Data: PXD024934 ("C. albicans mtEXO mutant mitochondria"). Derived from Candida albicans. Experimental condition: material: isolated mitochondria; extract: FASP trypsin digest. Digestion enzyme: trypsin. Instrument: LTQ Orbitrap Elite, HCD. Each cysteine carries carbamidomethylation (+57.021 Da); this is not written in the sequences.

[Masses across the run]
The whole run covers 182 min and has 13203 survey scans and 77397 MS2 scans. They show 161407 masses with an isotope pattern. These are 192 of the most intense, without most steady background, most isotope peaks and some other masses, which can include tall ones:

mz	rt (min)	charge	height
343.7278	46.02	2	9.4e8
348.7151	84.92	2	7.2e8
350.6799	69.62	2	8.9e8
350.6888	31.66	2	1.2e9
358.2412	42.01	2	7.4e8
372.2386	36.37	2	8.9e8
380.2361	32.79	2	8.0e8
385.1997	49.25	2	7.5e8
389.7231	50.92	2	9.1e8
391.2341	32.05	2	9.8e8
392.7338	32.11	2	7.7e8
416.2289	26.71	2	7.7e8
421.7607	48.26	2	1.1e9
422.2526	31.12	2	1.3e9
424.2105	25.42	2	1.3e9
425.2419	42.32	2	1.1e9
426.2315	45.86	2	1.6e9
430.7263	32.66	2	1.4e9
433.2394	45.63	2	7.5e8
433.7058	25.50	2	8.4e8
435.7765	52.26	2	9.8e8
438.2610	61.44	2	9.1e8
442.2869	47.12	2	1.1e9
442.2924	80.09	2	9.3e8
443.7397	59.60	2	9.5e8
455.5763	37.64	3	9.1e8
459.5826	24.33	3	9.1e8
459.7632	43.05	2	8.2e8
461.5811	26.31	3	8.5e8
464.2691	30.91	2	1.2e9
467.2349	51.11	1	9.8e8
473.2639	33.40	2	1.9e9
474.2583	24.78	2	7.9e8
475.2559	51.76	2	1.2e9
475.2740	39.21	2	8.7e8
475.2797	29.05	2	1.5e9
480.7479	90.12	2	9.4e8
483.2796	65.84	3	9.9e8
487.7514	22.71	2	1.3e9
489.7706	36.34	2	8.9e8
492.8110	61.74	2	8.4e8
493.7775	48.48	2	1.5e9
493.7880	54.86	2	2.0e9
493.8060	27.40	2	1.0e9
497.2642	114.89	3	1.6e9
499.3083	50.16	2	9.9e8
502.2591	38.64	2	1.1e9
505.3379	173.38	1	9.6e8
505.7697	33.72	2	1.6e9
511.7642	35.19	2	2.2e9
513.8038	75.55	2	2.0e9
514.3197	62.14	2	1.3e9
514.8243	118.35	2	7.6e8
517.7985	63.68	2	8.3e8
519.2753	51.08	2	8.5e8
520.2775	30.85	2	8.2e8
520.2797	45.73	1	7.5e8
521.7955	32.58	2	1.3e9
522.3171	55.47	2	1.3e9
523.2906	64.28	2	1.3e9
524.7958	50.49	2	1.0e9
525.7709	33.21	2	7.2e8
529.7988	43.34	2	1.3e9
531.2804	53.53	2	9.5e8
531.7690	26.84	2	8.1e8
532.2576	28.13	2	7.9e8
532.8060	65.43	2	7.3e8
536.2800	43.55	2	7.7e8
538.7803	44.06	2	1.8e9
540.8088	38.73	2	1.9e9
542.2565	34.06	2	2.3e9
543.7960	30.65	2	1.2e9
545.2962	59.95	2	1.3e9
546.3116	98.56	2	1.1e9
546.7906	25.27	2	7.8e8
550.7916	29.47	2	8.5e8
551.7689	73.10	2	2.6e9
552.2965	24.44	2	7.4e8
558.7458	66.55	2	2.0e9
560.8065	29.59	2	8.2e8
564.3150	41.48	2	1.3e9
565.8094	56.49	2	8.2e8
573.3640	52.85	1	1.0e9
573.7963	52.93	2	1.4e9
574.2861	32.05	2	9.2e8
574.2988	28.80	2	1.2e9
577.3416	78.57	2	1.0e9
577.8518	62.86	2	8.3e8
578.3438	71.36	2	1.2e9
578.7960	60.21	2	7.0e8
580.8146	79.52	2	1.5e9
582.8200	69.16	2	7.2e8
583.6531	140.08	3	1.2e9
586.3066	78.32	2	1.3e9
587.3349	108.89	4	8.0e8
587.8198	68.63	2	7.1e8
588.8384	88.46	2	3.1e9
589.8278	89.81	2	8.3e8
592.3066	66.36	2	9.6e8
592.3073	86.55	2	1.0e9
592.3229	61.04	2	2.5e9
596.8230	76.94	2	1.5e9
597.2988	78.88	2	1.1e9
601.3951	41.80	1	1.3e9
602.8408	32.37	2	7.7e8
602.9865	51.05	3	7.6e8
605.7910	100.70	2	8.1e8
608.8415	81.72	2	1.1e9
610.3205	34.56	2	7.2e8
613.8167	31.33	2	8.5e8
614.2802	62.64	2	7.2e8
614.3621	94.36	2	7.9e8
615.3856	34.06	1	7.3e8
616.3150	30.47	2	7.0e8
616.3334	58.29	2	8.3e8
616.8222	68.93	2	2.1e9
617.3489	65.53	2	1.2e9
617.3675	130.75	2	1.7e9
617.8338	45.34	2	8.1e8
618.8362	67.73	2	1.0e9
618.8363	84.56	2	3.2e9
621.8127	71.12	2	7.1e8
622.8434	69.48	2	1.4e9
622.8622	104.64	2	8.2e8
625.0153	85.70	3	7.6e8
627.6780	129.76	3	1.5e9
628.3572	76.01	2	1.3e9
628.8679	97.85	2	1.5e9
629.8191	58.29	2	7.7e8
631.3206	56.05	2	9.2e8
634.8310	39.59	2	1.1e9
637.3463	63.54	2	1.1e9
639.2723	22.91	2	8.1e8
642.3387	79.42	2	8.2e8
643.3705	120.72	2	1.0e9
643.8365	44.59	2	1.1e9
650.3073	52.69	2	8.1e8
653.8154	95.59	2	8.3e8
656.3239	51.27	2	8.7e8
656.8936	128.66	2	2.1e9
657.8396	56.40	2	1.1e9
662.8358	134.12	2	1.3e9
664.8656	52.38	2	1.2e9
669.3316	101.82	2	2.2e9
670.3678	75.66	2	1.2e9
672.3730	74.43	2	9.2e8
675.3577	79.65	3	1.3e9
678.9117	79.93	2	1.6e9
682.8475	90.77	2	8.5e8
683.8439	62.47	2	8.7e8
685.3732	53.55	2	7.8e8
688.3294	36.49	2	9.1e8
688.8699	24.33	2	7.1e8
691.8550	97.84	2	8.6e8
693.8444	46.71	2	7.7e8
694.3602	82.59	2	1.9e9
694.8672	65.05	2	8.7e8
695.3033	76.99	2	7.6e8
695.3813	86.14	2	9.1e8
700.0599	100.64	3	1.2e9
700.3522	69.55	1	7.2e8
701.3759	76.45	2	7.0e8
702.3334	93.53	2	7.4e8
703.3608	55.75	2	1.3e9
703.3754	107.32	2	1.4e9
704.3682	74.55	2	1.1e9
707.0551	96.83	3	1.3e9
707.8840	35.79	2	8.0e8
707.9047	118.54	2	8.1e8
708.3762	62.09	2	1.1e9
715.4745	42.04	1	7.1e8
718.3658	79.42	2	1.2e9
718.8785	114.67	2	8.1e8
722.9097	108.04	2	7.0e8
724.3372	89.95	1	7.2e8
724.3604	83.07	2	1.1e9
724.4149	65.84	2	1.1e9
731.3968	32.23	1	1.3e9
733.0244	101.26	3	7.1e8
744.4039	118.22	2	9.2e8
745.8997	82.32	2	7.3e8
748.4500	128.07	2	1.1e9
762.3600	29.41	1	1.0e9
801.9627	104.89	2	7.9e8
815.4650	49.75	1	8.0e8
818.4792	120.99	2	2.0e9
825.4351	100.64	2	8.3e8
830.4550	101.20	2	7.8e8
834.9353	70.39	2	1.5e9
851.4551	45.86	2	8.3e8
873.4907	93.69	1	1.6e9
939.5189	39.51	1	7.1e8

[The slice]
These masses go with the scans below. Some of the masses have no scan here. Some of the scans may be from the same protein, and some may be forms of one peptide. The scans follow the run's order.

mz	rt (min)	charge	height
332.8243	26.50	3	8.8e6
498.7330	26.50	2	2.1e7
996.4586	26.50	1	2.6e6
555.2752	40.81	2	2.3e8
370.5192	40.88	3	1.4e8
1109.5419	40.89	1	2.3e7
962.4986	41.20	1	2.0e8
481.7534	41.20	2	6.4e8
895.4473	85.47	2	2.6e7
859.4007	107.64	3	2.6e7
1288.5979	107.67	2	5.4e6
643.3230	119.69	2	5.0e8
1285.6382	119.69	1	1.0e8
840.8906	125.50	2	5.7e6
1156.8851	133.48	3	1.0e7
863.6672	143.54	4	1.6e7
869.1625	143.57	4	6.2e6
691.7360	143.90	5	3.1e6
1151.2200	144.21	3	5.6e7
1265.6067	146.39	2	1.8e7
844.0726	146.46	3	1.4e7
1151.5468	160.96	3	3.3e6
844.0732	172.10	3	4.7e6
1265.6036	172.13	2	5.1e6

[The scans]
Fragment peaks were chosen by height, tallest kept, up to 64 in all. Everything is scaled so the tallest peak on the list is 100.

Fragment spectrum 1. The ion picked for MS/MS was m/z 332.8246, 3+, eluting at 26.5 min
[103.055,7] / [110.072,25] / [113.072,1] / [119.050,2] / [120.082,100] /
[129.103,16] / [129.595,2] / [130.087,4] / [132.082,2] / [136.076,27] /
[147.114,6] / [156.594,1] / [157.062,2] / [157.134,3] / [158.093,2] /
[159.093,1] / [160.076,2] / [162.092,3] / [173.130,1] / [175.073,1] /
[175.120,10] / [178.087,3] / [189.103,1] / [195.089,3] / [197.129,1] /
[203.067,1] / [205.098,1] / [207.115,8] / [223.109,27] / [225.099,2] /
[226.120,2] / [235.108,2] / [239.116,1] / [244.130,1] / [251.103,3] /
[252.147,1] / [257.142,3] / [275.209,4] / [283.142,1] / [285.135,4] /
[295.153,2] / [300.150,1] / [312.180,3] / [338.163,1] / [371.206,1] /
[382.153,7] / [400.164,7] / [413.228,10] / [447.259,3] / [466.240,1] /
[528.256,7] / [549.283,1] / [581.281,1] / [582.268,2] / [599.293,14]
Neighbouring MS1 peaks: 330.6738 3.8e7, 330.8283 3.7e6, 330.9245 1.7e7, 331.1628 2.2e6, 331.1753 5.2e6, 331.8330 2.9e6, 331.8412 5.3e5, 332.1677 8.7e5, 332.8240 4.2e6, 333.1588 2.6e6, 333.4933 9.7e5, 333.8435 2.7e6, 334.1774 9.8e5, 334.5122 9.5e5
Fragment ions: 110.072: imm. H; 120.082: imm. F; 136.076: imm. Y; 156.594: y2++; 158.093: y1-NH3; 175.120: y1; 207.115: y3++; 223.109: internal-SY-CO; 235.108: b2; 239.116: internal-TH; 251.103: internal-SY; 295.153: y2-NH3; 300.150: y5++; 312.180: y2; 413.228: y3; 528.256: y4; 581.281: y5-H2O; 582.268: y5-NH3; 599.293: y5
Suggested sequence: FSYADTHR
ID confidence: confident

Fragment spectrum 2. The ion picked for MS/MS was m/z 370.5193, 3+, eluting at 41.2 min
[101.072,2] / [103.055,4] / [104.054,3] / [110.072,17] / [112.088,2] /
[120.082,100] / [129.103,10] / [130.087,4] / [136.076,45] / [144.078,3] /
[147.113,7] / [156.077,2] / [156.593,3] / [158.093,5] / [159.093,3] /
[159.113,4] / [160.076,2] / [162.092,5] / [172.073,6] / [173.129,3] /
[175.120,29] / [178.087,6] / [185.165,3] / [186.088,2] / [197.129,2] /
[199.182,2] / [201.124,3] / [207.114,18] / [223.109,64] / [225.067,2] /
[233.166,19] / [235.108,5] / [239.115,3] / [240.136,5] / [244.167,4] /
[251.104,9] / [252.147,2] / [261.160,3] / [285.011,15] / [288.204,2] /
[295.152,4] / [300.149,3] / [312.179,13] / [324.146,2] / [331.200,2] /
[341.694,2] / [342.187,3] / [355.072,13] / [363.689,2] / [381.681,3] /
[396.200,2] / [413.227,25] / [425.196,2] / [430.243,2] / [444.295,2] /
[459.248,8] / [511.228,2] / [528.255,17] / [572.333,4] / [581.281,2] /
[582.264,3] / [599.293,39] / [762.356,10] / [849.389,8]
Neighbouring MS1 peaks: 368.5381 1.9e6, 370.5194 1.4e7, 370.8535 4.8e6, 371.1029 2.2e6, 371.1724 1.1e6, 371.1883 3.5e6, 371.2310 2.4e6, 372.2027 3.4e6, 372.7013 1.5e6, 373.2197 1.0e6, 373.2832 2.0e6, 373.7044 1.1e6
Relative to scan 1, this peptide measures about 113.08 Da heavier. Shared peaks include scan 1's y1, y2, y2++, y3, y3++, y4, y5 and y5++.
Fragment ions: 110.072: imm. H; 112.088: imm. R-NH3; 120.082: imm. F; 136.076: imm. Y; 156.593: y2++; 158.093: y1-NH3; 175.120: y1; 207.114: y3++; 223.109: internal-SY-CO; 233.166: a2; 235.108: internal-FS; 239.115: internal-TH; 251.104: internal-SY; 261.160: b2; 295.152: y2-NH3; 300.149: y5++; 312.179: y2; 381.681: y6++; 396.200: y3-NH3; 413.227: y3; 425.196: y7++; 511.228: y4-NH3; 528.255: y4; 581.281: y5-H2O; 582.264: y5-NH3; 599.293: y5; 762.356: y6; 849.389: y7
Suggested sequence: LFSYADTHR
ID confidence: confident

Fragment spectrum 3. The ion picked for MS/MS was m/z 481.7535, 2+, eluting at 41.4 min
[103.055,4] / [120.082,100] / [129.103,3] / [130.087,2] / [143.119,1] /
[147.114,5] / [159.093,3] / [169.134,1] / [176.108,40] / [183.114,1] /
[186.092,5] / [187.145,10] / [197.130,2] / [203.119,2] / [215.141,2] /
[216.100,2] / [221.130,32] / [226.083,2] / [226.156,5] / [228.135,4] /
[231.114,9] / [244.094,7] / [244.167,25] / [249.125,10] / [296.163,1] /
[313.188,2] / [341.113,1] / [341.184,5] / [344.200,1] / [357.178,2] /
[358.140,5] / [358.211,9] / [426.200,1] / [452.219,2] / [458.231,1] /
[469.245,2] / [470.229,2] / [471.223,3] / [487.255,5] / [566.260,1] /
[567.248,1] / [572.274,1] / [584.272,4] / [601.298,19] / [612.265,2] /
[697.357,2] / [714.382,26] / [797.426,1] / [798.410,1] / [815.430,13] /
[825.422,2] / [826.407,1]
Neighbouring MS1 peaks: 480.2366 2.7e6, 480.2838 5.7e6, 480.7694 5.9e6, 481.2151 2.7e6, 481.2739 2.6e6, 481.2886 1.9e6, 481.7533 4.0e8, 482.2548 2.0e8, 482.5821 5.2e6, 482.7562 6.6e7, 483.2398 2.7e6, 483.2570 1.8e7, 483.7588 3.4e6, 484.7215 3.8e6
Fragment ions: 120.082: imm. F; 129.103: y1-H2O; 130.087: y1-NH3; 147.114: y1; 187.145: internal-TL-CO; 197.130: internal-TL-H2O; 215.141: internal-TL; 216.100: internal-NE-CO; 221.130: a2; 226.083: internal-NE-H2O; 226.156: y2-H2O; 228.135: internal-LN; 231.114: b2-H2O; 244.094: internal-NE; 244.167: y2; 249.125: b2; 341.184: y3-NH3; 344.200: b3-H2O; 357.178: internal-LNE; 358.140: internal-NEN; 358.211: y3; 458.231: internal-TLNE; 469.245: y4-H2O; 470.229: y4-NH3; 471.223: internal-LNEN; 487.255: y4; 584.272: y5-NH3; 601.298: y5; 697.357: y6-NH3; 714.382: y6; 797.426: y7-H2O; 798.410: y7-NH3; 815.430: y7
Suggested sequence: FTLNENPK
ID confidence: confident

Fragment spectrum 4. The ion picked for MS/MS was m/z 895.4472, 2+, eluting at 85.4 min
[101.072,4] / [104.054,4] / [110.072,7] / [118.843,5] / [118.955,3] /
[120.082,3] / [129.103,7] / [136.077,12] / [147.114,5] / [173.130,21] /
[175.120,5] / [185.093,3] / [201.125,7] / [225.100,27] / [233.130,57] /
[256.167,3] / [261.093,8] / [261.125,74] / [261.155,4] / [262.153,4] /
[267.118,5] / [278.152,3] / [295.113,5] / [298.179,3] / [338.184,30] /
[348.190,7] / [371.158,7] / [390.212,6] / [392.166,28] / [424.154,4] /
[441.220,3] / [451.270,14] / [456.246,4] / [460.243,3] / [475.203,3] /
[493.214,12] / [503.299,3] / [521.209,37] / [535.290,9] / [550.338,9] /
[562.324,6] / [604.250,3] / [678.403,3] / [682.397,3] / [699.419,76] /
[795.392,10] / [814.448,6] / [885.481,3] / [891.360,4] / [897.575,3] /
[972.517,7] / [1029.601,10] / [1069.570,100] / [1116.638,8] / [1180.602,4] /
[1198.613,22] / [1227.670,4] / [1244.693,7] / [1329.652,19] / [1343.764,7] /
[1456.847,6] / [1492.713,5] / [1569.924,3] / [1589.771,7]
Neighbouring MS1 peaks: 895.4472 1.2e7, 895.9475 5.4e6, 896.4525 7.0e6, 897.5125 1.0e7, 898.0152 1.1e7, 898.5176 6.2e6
Fragment ions: 101.072: imm. Q; 104.054: imm. M; 136.077: imm. Y; 173.130: a2; 175.120: y1; 185.093: internal-PS; 201.125: b2; 233.130: internal-PY-CO; 261.093: internal-ME; 261.125: internal-PY; 262.153: y2; 267.118: internal-YM-CO; 295.113: internal-YM; 298.179: b3; 371.158: internal-PSAD; 390.212: y3; 392.166: internal-PYM; 424.154: internal-YME; 503.299: y4; 521.209: internal-PYME; 535.290: y10++; 682.397: y6-NH3; 699.419: y6; 795.392: y14++; 814.448: y7; 885.481: y8; 972.517: y9; 1069.570: y10; 1180.602: y11-H2O; 1198.613: y11; 1329.652: y12; 1492.713: y13; 1589.771: y14
Suggested sequence: TVPYMEPSADPVLQSR
ID confidence: confident

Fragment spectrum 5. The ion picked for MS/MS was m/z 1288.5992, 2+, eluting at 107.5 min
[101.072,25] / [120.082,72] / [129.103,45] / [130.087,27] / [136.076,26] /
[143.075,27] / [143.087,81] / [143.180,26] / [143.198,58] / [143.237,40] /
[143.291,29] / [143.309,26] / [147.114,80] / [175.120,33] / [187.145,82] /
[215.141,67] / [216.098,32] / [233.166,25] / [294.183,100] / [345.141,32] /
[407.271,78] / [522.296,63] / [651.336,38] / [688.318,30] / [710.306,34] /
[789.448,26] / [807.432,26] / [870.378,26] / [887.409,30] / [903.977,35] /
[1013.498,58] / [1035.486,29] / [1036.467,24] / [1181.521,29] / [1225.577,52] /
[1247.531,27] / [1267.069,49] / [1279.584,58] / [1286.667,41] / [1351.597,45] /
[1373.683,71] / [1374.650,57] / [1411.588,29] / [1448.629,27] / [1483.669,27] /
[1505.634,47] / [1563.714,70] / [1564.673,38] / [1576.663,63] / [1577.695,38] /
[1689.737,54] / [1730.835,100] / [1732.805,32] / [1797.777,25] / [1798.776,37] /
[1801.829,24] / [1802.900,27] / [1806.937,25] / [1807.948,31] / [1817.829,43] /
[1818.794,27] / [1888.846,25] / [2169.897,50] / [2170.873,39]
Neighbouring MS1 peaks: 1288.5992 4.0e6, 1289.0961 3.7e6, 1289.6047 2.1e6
Fragment ions: -
Suggested sequence: no peptide assigned

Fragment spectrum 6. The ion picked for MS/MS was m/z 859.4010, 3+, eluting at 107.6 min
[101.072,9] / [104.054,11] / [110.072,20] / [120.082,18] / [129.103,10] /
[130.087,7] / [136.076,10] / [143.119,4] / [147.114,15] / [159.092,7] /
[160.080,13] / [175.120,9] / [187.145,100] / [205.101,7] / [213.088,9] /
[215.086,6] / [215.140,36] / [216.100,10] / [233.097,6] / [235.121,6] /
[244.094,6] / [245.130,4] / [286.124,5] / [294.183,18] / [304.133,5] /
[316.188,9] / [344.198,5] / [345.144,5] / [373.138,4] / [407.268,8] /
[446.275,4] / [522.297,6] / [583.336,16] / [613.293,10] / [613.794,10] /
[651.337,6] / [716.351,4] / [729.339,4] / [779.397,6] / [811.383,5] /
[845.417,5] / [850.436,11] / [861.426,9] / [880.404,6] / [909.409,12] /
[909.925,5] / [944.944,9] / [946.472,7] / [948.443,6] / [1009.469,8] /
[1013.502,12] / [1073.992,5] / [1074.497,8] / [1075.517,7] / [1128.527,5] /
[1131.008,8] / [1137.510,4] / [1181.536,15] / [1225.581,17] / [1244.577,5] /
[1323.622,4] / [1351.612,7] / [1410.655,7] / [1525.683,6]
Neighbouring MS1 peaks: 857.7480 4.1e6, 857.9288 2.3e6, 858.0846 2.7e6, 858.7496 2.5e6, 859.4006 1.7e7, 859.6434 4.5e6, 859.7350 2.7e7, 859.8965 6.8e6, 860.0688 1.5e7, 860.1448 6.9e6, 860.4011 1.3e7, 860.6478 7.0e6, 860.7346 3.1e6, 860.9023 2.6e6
Fragment ions: -
Suggested sequence: unknown

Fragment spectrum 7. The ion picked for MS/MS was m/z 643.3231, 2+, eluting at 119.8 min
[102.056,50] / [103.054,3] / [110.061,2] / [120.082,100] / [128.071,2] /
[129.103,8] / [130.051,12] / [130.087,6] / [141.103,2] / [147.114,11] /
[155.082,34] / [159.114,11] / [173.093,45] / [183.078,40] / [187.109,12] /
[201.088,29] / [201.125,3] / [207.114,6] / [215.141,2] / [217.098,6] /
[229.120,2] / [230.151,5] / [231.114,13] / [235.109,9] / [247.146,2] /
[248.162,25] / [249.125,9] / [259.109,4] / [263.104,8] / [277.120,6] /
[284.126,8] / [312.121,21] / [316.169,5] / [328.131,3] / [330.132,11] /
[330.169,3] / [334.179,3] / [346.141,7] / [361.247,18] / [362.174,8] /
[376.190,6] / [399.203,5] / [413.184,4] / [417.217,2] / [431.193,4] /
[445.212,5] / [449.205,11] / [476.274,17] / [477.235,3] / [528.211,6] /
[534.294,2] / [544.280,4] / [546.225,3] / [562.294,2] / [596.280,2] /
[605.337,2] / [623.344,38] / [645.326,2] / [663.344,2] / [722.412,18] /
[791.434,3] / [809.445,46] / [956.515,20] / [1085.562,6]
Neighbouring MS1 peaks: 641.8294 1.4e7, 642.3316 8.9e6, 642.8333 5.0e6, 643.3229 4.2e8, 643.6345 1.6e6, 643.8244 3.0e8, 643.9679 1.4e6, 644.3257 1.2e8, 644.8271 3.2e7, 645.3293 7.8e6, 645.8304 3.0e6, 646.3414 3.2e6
Fragment ions: 102.056: a1; 120.082: imm. F; 129.103: y1-H2O; 130.087: y1-NH3; 147.114: y1; 159.114: internal-SV-CO; 173.093: a2; 183.078: b2-H2O; 187.109: internal-SV; 201.088: b2; 201.125: internal-DL-CO; 207.114: internal-FS-CO; 215.141: internal-LT; 217.098: internal-FS-H2O; 229.120: internal-DL; 230.151: y2-H2O; 235.109: internal-FS; 247.146: internal-VF; 248.162: y2; 249.125: internal-EF-CO; 259.109: internal-EF-H2O; 263.104: internal-FD; 277.120: internal-EF; 312.121: b3-H2O; 316.169: internal-FSV-H2O; 330.132: b3; 330.169: internal-DLT; 334.179: internal-FSV; 361.247: y3; 362.174: internal-VFD; 376.190: internal-FDL; 449.205: internal-SVFD; 476.274: y4; 477.235: internal-FDLT; 546.225: b5-H2O; 605.337: y5-H2O; 623.344: y5; 722.412: y6; 791.434: y7-H2O; 809.445: y7; 956.515: y8; 1085.562: y9
Suggested sequence: EAEFSVFDLTK
ID confidence: confident

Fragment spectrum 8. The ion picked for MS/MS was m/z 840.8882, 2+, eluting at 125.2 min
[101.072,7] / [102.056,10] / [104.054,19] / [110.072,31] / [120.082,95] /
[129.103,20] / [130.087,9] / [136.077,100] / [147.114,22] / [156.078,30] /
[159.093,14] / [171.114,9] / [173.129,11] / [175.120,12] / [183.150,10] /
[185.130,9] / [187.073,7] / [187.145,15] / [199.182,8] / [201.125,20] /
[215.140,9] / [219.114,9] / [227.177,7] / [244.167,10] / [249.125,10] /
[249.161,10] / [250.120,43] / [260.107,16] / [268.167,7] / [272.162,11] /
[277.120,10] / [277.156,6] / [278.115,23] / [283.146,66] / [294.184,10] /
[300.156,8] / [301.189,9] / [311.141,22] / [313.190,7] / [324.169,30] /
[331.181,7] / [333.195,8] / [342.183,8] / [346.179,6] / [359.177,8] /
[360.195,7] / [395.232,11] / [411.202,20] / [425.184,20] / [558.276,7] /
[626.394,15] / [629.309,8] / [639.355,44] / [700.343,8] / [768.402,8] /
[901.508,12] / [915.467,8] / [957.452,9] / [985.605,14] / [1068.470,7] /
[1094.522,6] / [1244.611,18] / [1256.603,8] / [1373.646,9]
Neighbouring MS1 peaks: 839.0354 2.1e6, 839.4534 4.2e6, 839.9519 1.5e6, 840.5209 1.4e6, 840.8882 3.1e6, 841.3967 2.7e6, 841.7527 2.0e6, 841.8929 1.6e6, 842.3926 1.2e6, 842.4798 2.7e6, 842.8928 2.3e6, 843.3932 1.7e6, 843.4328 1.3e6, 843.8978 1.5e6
Fragment ions: 101.072: imm. Q; 102.056: imm. E; 110.072: imm. H; 120.082: imm. F; 136.077: imm. Y; 156.078: y1; 219.114: internal-FA; 250.120: a2; 260.107: b2-H2O; 278.115: b2; 283.146: internal-YF-CO; 300.156: internal-AEV; 311.141: internal-YF; 324.169: y3; 411.202: y4; 425.184: b3; 558.276: y5; 629.309: y6; 700.343: y7; 957.452: y9; 1256.603: y12
Suggested sequence: NYFAEVEQAAFSPAH
ID confidence: confident

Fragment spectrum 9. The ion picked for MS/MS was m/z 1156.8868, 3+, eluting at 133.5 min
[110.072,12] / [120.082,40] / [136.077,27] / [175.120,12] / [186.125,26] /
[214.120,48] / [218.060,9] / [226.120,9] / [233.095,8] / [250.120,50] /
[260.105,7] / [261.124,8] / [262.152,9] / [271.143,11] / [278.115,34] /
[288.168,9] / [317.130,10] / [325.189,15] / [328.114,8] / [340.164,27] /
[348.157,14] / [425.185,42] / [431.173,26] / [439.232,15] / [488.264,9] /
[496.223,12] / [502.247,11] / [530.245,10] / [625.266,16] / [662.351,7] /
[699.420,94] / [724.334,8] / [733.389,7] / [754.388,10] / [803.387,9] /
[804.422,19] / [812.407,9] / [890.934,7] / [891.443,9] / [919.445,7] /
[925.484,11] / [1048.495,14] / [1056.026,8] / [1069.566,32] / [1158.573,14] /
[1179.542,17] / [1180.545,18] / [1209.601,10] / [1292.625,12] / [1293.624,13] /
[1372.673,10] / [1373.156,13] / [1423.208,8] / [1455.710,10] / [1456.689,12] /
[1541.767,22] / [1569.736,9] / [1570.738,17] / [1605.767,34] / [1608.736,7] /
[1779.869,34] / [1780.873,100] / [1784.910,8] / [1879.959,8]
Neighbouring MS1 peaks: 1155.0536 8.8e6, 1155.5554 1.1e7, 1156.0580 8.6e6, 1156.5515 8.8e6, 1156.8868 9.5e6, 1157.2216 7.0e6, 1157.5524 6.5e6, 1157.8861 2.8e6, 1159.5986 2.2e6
Fragment ions: 110.072: imm. H; 120.082: imm. F; 136.077: imm. Y; 175.120: y1; 250.120: a2; 260.105: b2-H2O; 262.152: y2; 271.143: internal-QAA; 278.115: b2; 348.157: internal-FAE; 425.185: b3; 496.223: b4; 625.266: b5; 699.420: y6; 724.334: b6; 803.387: y14++; 1056.026: y19++; 1069.566: y10; 1372.673: y25++; 1541.767: y14-CH4SO; 1605.767: y14
Suggested sequence: NYFAEVEQAAFSPAHTVPYM[Oxidation]EPSADPVLQSR via the M+1 peak
ID confidence: fairly confident

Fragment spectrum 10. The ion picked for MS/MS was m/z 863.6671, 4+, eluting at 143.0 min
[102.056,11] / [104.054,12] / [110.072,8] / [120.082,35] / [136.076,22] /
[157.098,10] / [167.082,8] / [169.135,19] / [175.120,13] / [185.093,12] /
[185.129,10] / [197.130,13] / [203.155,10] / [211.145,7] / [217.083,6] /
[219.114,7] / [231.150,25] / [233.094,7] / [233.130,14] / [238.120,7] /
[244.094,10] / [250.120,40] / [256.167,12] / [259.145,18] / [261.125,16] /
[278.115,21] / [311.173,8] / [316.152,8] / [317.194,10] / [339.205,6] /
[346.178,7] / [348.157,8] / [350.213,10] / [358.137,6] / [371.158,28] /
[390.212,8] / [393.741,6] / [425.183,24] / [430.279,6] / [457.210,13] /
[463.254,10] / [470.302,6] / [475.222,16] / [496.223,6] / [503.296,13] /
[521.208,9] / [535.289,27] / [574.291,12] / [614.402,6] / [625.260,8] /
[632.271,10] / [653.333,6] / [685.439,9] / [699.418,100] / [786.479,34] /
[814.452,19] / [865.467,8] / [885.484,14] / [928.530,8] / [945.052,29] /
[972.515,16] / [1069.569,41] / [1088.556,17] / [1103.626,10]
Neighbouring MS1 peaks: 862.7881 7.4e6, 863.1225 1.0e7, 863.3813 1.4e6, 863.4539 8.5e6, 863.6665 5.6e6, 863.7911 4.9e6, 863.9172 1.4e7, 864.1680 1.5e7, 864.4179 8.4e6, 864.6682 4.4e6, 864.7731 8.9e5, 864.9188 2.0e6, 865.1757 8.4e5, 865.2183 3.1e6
Relative to scan 4, the neutral mass is about 1661.76 Da heavier. The peaks in common include that scan's y3, y4, y6, y7, y8, y9, y10 and y10++.
Fragment ions: 102.056: imm. E; 104.054: imm. M; 110.072: imm. H; 120.082: imm. F; 136.076: imm. Y; 157.098: internal-SP-CO; 167.082: internal-SP-H2O; 169.135: internal-VP-CO; 175.120: y1; 185.093: internal-SP; 197.130: internal-VP; 219.114: internal-FA; 233.130: internal-PY-CO; 250.120: a2; 261.125: internal-PY; 278.115: b2; 348.157: internal-FAE; 350.213: y6++; 371.158: internal-PSAD; 390.212: y3; 425.183: b3; 496.223: b4; 503.296: y4; 521.208: internal-PYME; 535.289: y10++; 625.260: b5; 699.418: y6; 814.452: y7; 885.484: y8; 972.515: y9; 1069.569: y10
Suggested sequence: NYFAEVEQAAFSPAHTVPYMEPSADPVLQSR
ID confidence: fairly confident

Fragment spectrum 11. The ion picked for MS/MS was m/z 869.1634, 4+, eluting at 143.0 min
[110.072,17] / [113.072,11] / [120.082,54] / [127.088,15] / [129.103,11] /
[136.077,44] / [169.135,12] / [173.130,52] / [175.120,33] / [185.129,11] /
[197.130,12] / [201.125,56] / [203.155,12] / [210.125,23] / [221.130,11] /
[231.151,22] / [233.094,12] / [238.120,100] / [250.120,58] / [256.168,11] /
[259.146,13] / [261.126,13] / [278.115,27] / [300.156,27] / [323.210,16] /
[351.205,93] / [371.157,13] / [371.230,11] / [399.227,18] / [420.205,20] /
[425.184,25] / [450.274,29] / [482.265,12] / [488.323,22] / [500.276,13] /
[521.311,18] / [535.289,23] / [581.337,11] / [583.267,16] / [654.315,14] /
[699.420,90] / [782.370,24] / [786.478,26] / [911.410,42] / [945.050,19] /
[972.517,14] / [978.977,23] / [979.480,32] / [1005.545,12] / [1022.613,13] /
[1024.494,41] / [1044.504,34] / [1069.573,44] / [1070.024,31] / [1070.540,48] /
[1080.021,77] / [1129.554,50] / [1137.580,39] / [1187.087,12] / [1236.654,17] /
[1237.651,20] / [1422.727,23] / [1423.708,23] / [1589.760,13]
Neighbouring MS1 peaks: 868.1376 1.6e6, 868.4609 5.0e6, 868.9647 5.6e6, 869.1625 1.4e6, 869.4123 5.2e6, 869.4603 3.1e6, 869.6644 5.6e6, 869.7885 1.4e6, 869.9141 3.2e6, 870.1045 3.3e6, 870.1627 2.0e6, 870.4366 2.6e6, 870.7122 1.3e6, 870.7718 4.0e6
Fragment ions: 110.072: imm. H; 120.082: imm. F; 136.077: imm. Y; 175.120: y1; 250.120: a2; 278.115: b2; 371.157: internal-PSAD; 425.184: b3; 535.289: y10++; 699.420: y6; 972.517: y9; 1069.573: y10; 1589.760: y14
Suggested sequence: NYFAEVEQAAFSPAHTVPYMEPSADPVLQSR + a sodium ion in place of a proton (+21.982 Da) (site open)
ID confidence: tentative

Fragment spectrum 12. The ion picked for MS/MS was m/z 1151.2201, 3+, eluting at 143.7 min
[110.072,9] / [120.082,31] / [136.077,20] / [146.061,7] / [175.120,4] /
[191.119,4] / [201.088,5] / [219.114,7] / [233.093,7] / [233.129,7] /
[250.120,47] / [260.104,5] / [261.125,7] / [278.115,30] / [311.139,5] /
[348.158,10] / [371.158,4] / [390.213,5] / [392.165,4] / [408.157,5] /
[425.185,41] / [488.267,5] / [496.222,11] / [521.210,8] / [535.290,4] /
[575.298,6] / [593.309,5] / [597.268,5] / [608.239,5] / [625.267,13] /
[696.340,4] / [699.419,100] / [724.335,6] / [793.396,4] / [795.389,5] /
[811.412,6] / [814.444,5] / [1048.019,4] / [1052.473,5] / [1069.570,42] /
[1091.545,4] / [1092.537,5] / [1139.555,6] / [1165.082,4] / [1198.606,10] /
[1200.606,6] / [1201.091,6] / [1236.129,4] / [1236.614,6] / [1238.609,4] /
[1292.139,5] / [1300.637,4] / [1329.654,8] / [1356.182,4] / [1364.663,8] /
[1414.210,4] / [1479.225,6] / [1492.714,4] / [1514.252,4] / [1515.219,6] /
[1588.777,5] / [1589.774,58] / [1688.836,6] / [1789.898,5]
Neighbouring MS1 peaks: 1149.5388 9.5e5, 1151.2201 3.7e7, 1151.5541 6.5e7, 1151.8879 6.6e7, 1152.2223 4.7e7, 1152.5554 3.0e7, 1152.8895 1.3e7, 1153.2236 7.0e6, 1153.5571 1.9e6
Same neutral mass as scan 10, in a different charge state. The peaks in common include that scan's b4, b5, y1, y3, y6, y7, y10 and y10++.
Fragment ions: 110.072: imm. H; 120.082: imm. F; 136.077: imm. Y; 175.120: y1; 191.119: internal-FA-CO; 201.088: internal-AE; 219.114: internal-FA; 233.129: internal-PY-CO; 250.120: a2; 260.104: b2-H2O; 261.125: internal-PY; 278.115: b2; 311.139: internal-YF; 348.158: internal-FAE; 371.158: internal-PSAD; 390.213: y3; 392.165: internal-PYM; 408.157: b3-NH3; 425.185: b3; 496.222: b4; 521.210: internal-PYME; 535.290: y10++; 597.268: a5; 608.239: b5-NH3; 625.267: b5; 696.340: a6; 699.419: y6; 724.335: b6; 795.389: y14++; 814.444: y7; 1048.019: y19++; 1052.473: b9; 1069.570: y10; 1091.545: y20++; 1165.082: y21++; 1198.606: y11; 1200.606: y22++; 1236.129: y23++; 1329.654: y12; 1364.663: y25++; 1414.210: y26++; 1492.714: y13; 1514.252: y28++; 1589.774: y14; 1688.836: y15; 1789.898: y16
Suggested sequence: NYFAEVEQAAFSPAHTVPYMEPSADPVLQSR
ID confidence: confident

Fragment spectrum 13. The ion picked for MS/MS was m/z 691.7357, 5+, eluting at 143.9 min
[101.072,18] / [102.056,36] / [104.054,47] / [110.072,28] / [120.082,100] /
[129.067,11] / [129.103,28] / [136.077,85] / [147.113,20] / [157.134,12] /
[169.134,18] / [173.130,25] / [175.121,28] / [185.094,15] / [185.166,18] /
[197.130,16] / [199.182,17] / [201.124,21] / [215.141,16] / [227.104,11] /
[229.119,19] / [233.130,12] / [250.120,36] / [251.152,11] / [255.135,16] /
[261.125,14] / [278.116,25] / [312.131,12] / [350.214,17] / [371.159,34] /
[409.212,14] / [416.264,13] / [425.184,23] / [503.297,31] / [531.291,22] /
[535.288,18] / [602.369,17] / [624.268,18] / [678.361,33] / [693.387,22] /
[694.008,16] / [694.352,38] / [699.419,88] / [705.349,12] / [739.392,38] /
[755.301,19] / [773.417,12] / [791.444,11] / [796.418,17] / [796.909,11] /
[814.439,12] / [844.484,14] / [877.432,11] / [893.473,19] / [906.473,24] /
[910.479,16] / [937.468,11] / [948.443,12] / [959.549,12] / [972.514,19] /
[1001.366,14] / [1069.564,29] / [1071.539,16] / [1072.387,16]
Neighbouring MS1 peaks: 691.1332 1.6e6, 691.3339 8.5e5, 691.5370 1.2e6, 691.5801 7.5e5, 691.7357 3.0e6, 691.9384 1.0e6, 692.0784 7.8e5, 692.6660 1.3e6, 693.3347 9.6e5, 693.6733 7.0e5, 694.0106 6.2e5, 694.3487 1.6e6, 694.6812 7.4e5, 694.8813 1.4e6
Fragment ions: 101.072: imm. Q; 102.056: imm. E; 104.054: imm. M; 110.072: imm. H; 120.082: imm. F; 136.077: imm. Y; 169.134: internal-VP-CO; 173.130: internal-TV-CO; 175.121: y1; 185.094: internal-SP; 197.130: internal-VP; 201.124: internal-TV; 227.104: internal-EP; 229.119: internal-EV; 233.130: internal-PY-CO; 250.120: a2; 261.125: internal-PY; 278.116: b2; 350.214: y6++; 371.159: internal-PSAD; 425.184: b3; 503.297: y4; 535.288: y10++; 602.369: y5; 699.419: y6; 814.439: y7; 972.514: y9; 1069.564: y10
Suggested sequence: NYFAEVEQAAFSPAHTVPYMEPSADPVLQSR via the M+3 peak
ID confidence: fairly confident

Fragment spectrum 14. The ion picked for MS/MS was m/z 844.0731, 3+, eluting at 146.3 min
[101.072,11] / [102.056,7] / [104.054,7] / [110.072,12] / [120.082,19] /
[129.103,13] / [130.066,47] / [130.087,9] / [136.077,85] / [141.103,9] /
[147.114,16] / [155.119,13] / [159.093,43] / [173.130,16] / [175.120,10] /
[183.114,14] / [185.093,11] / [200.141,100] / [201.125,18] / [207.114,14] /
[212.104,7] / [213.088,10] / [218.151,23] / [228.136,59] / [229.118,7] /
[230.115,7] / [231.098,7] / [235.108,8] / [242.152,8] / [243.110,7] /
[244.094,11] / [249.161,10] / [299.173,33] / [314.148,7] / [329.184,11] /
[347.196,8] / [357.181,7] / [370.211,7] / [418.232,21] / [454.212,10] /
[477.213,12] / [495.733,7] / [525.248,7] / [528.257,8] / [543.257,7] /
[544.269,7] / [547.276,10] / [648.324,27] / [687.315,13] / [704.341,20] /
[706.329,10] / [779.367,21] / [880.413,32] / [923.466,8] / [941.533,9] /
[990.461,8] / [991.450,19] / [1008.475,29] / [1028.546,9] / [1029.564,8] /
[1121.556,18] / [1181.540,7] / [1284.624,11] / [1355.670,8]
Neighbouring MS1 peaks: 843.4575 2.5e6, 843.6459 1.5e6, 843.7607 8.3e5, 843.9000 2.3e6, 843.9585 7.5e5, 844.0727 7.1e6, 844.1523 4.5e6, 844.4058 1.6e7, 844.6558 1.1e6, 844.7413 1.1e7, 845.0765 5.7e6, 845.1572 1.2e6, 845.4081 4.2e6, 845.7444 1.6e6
Fragment ions: 101.072: imm. Q; 102.056: imm. E; 104.054: imm. M; 129.103: y1-H2O; 130.087: y1-NH3; 136.077: imm. Y; 147.114: y1; 159.093: imm. W; 185.093: internal-PS; 200.141: a2; 201.125: y2-NH3; 207.114: internal-AY-CO; 212.104: internal-QT-H2O; 213.088: internal-TE-H2O; 218.151: y2; 228.136: b2; 230.115: internal-QT; 231.098: internal-TE; 235.108: internal-AY; 242.152: internal-IQ; 243.110: internal-AGN; 299.173: b3; 314.148: internal-AAGN; 329.184: y3-H2O; 347.196: y3; 370.211: b4; 418.232: y4; 495.733: y9-H2O++; 543.257: internal-PSWTA; 547.276: y5; 648.324: y6; 687.315: b7-NH3; 704.341: b7; 706.329: internal-PSWTAY; 779.367: y7; 880.413: y8; 990.461: y9-H2O; 991.450: y9-NH3; 1008.475: y9; 1121.556: y10; 1284.624: y11; 1355.670: y12
Suggested sequence: NIAAGNYPSWTAYIQTMTEAEAK
ID confidence: confident

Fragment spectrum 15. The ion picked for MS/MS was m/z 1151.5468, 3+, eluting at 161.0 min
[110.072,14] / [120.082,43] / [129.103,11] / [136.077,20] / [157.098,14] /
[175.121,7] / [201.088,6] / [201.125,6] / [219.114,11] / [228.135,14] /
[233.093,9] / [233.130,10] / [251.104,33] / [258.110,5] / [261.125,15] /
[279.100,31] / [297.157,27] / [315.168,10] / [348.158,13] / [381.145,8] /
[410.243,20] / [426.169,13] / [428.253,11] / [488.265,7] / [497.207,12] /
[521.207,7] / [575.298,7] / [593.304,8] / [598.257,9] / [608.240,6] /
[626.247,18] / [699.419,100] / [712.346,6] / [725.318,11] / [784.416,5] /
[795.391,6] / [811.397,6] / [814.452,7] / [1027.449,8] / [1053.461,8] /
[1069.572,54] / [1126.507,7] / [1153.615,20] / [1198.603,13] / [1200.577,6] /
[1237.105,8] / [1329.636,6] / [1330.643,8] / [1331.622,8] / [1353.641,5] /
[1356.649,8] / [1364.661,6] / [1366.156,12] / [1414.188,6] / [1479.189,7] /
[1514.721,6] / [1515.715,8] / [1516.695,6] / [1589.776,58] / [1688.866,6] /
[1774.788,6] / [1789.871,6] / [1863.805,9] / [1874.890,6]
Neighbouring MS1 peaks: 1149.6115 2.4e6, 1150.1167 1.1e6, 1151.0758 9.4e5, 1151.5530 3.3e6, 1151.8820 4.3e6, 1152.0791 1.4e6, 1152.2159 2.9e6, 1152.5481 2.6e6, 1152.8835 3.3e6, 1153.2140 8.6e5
Against scan 10, the neutral mass is about 0.98 Da heavier. The peaks in common include that scan's y1, y6, y7 and y10. Shifted by that mass: scan 10's b2 to 279.100, b3 to 426.169, b4 to 497.207, b5 to 626.247.
Fragment ions: 110.072: imm. H; 120.082: imm. F; 136.077: imm. Y; 175.121: y1; 201.088: internal-AE; 201.125: internal-TV; 219.114: internal-FA; 233.130: internal-PY-CO; 251.104: a2; 258.110: internal-EQ; 261.125: internal-PY; 279.100: b2; 348.158: internal-FAE; 426.169: b3; 428.253: internal-VLQS; 497.207: b4; 521.207: internal-PYME; 598.257: a5; 608.240: b5-H2O; 626.247: b5; 699.419: y6; 725.318: b6; 795.391: y14++; 814.452: y7; 1053.461: b9; 1069.572: y10; 1198.603: y11; 1200.577: y22++; 1329.636: y12; 1330.643: y12 iso1; 1364.661: y25++; 1414.188: y26++; 1589.776: y14; 1688.866: y15; 1789.871: y16
Suggested sequence: N[Deamidated]YFAEVEQAAFSPAHTVPYMEPSADPVLQSR
ID confidence: fairly confident

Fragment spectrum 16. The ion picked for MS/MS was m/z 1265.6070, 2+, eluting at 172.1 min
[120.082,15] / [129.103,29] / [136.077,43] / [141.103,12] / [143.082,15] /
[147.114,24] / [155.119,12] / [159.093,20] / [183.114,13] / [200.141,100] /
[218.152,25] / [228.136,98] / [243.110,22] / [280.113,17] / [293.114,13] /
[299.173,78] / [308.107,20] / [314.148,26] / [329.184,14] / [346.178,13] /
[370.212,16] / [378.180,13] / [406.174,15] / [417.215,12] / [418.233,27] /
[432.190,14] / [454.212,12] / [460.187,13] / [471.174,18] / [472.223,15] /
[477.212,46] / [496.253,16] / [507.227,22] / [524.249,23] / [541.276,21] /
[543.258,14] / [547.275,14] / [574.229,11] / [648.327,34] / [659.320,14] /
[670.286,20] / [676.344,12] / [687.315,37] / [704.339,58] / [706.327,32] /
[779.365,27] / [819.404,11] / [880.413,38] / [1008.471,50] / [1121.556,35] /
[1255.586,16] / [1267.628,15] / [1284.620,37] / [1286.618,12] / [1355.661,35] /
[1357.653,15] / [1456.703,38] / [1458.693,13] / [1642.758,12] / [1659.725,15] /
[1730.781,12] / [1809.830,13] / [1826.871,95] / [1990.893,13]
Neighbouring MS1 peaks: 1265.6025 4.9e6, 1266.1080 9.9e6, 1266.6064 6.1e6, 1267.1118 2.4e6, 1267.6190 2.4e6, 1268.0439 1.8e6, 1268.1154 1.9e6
The same neutral mass as scan 14, at another charge, but 26 min later. Shared peaks include that scan's y5, y6, y7, y8, y9, y10, y11 and y12.
Fragment ions: 129.103: y1-H2O; 136.077: imm. Y; 143.082: internal-AA; 147.114: y1; 159.093: imm. W; 200.141: a2; 218.152: y2; 228.136: b2; 243.110: internal-AGN; 299.173: b3; 314.148: internal-AAGN; 329.184: y3-H2O; 370.212: b4; 406.174: internal-AGNY; 418.233: y4; 432.190: internal-GNYP; 472.223: internal-PSWT; 524.249: b6-NH3; 541.276: b6; 543.258: internal-PSWTA; 547.275: y5; 648.327: y6; 676.344: a7; 687.315: b7-NH3; 704.339: b7; 706.327: internal-PSWTAY; 779.365: y7; 880.413: y8; 1008.471: y9; 1121.556: y10; 1284.620: y11; 1355.661: y12; 1456.703: y13; 1826.871: y16
Suggested sequence: NIAAGNYPSWTAYIQTMTEAEAK
ID confidence: confident

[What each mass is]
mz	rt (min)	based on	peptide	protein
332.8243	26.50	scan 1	FSYADTHR	CAT1
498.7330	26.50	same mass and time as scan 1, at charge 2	FSYADTHR	CAT1
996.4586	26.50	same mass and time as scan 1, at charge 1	FSYADTHR	CAT1
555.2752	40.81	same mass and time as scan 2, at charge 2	LFSYADTHR	CAT1
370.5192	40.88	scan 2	LFSYADTHR	CAT1
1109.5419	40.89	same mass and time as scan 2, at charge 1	LFSYADTHR	CAT1
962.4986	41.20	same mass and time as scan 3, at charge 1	FTLNENPK	CAT1
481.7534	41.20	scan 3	FTLNENPK	CAT1
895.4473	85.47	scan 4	TVPYMEPSADPVLQSR	CAT1
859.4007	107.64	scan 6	unlabelled	-
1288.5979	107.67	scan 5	unlabelled	-
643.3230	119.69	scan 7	EAEFSVFDLTK	CAT1
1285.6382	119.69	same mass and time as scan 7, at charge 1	EAEFSVFDLTK	CAT1
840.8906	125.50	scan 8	NYFAEVEQAAFSPAH	CAT1
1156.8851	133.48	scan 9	NYFAEVEQAAFSPAHTVPYM[Oxidation]EPSADPVLQSR via the M+1 peak	CAT1
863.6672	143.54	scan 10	NYFAEVEQAAFSPAHTVPYMEPSADPVLQSR	CAT1
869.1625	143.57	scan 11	NYFAEVEQAAFSPAHTVPYMEPSADPVLQSR with a sodium ion in place of a proton (+21.982 Da); the site is not settled (only a guess)	CAT1, if the peptide is right
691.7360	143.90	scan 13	NYFAEVEQAAFSPAHTVPYMEPSADPVLQSR via the M+3 peak	CAT1
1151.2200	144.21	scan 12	NYFAEVEQAAFSPAHTVPYMEPSADPVLQSR	CAT1
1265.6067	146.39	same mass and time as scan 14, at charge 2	NIAAGNYPSWTAYIQTMTEAEAK	CAT1
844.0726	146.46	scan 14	NIAAGNYPSWTAYIQTMTEAEAK	CAT1
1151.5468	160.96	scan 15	N[Deamidated]YFAEVEQAAFSPAHTVPYMEPSADPVLQSR	CAT1
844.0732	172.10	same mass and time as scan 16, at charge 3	NIAAGNYPSWTAYIQTMTEAEAK	CAT1
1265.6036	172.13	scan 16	NIAAGNYPSWTAYIQTMTEAEAK	CAT1

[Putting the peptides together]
- Scans 1, 2, 3, 4, 7, 8, 9, 10, 12, 13, 14, 15 and 16: 8 peptides of Peroxisomal catalase (CAT1, O13289). These scans cover residues 246-279 and 294-341 of its 485 residues. Scan 11 may belong here too.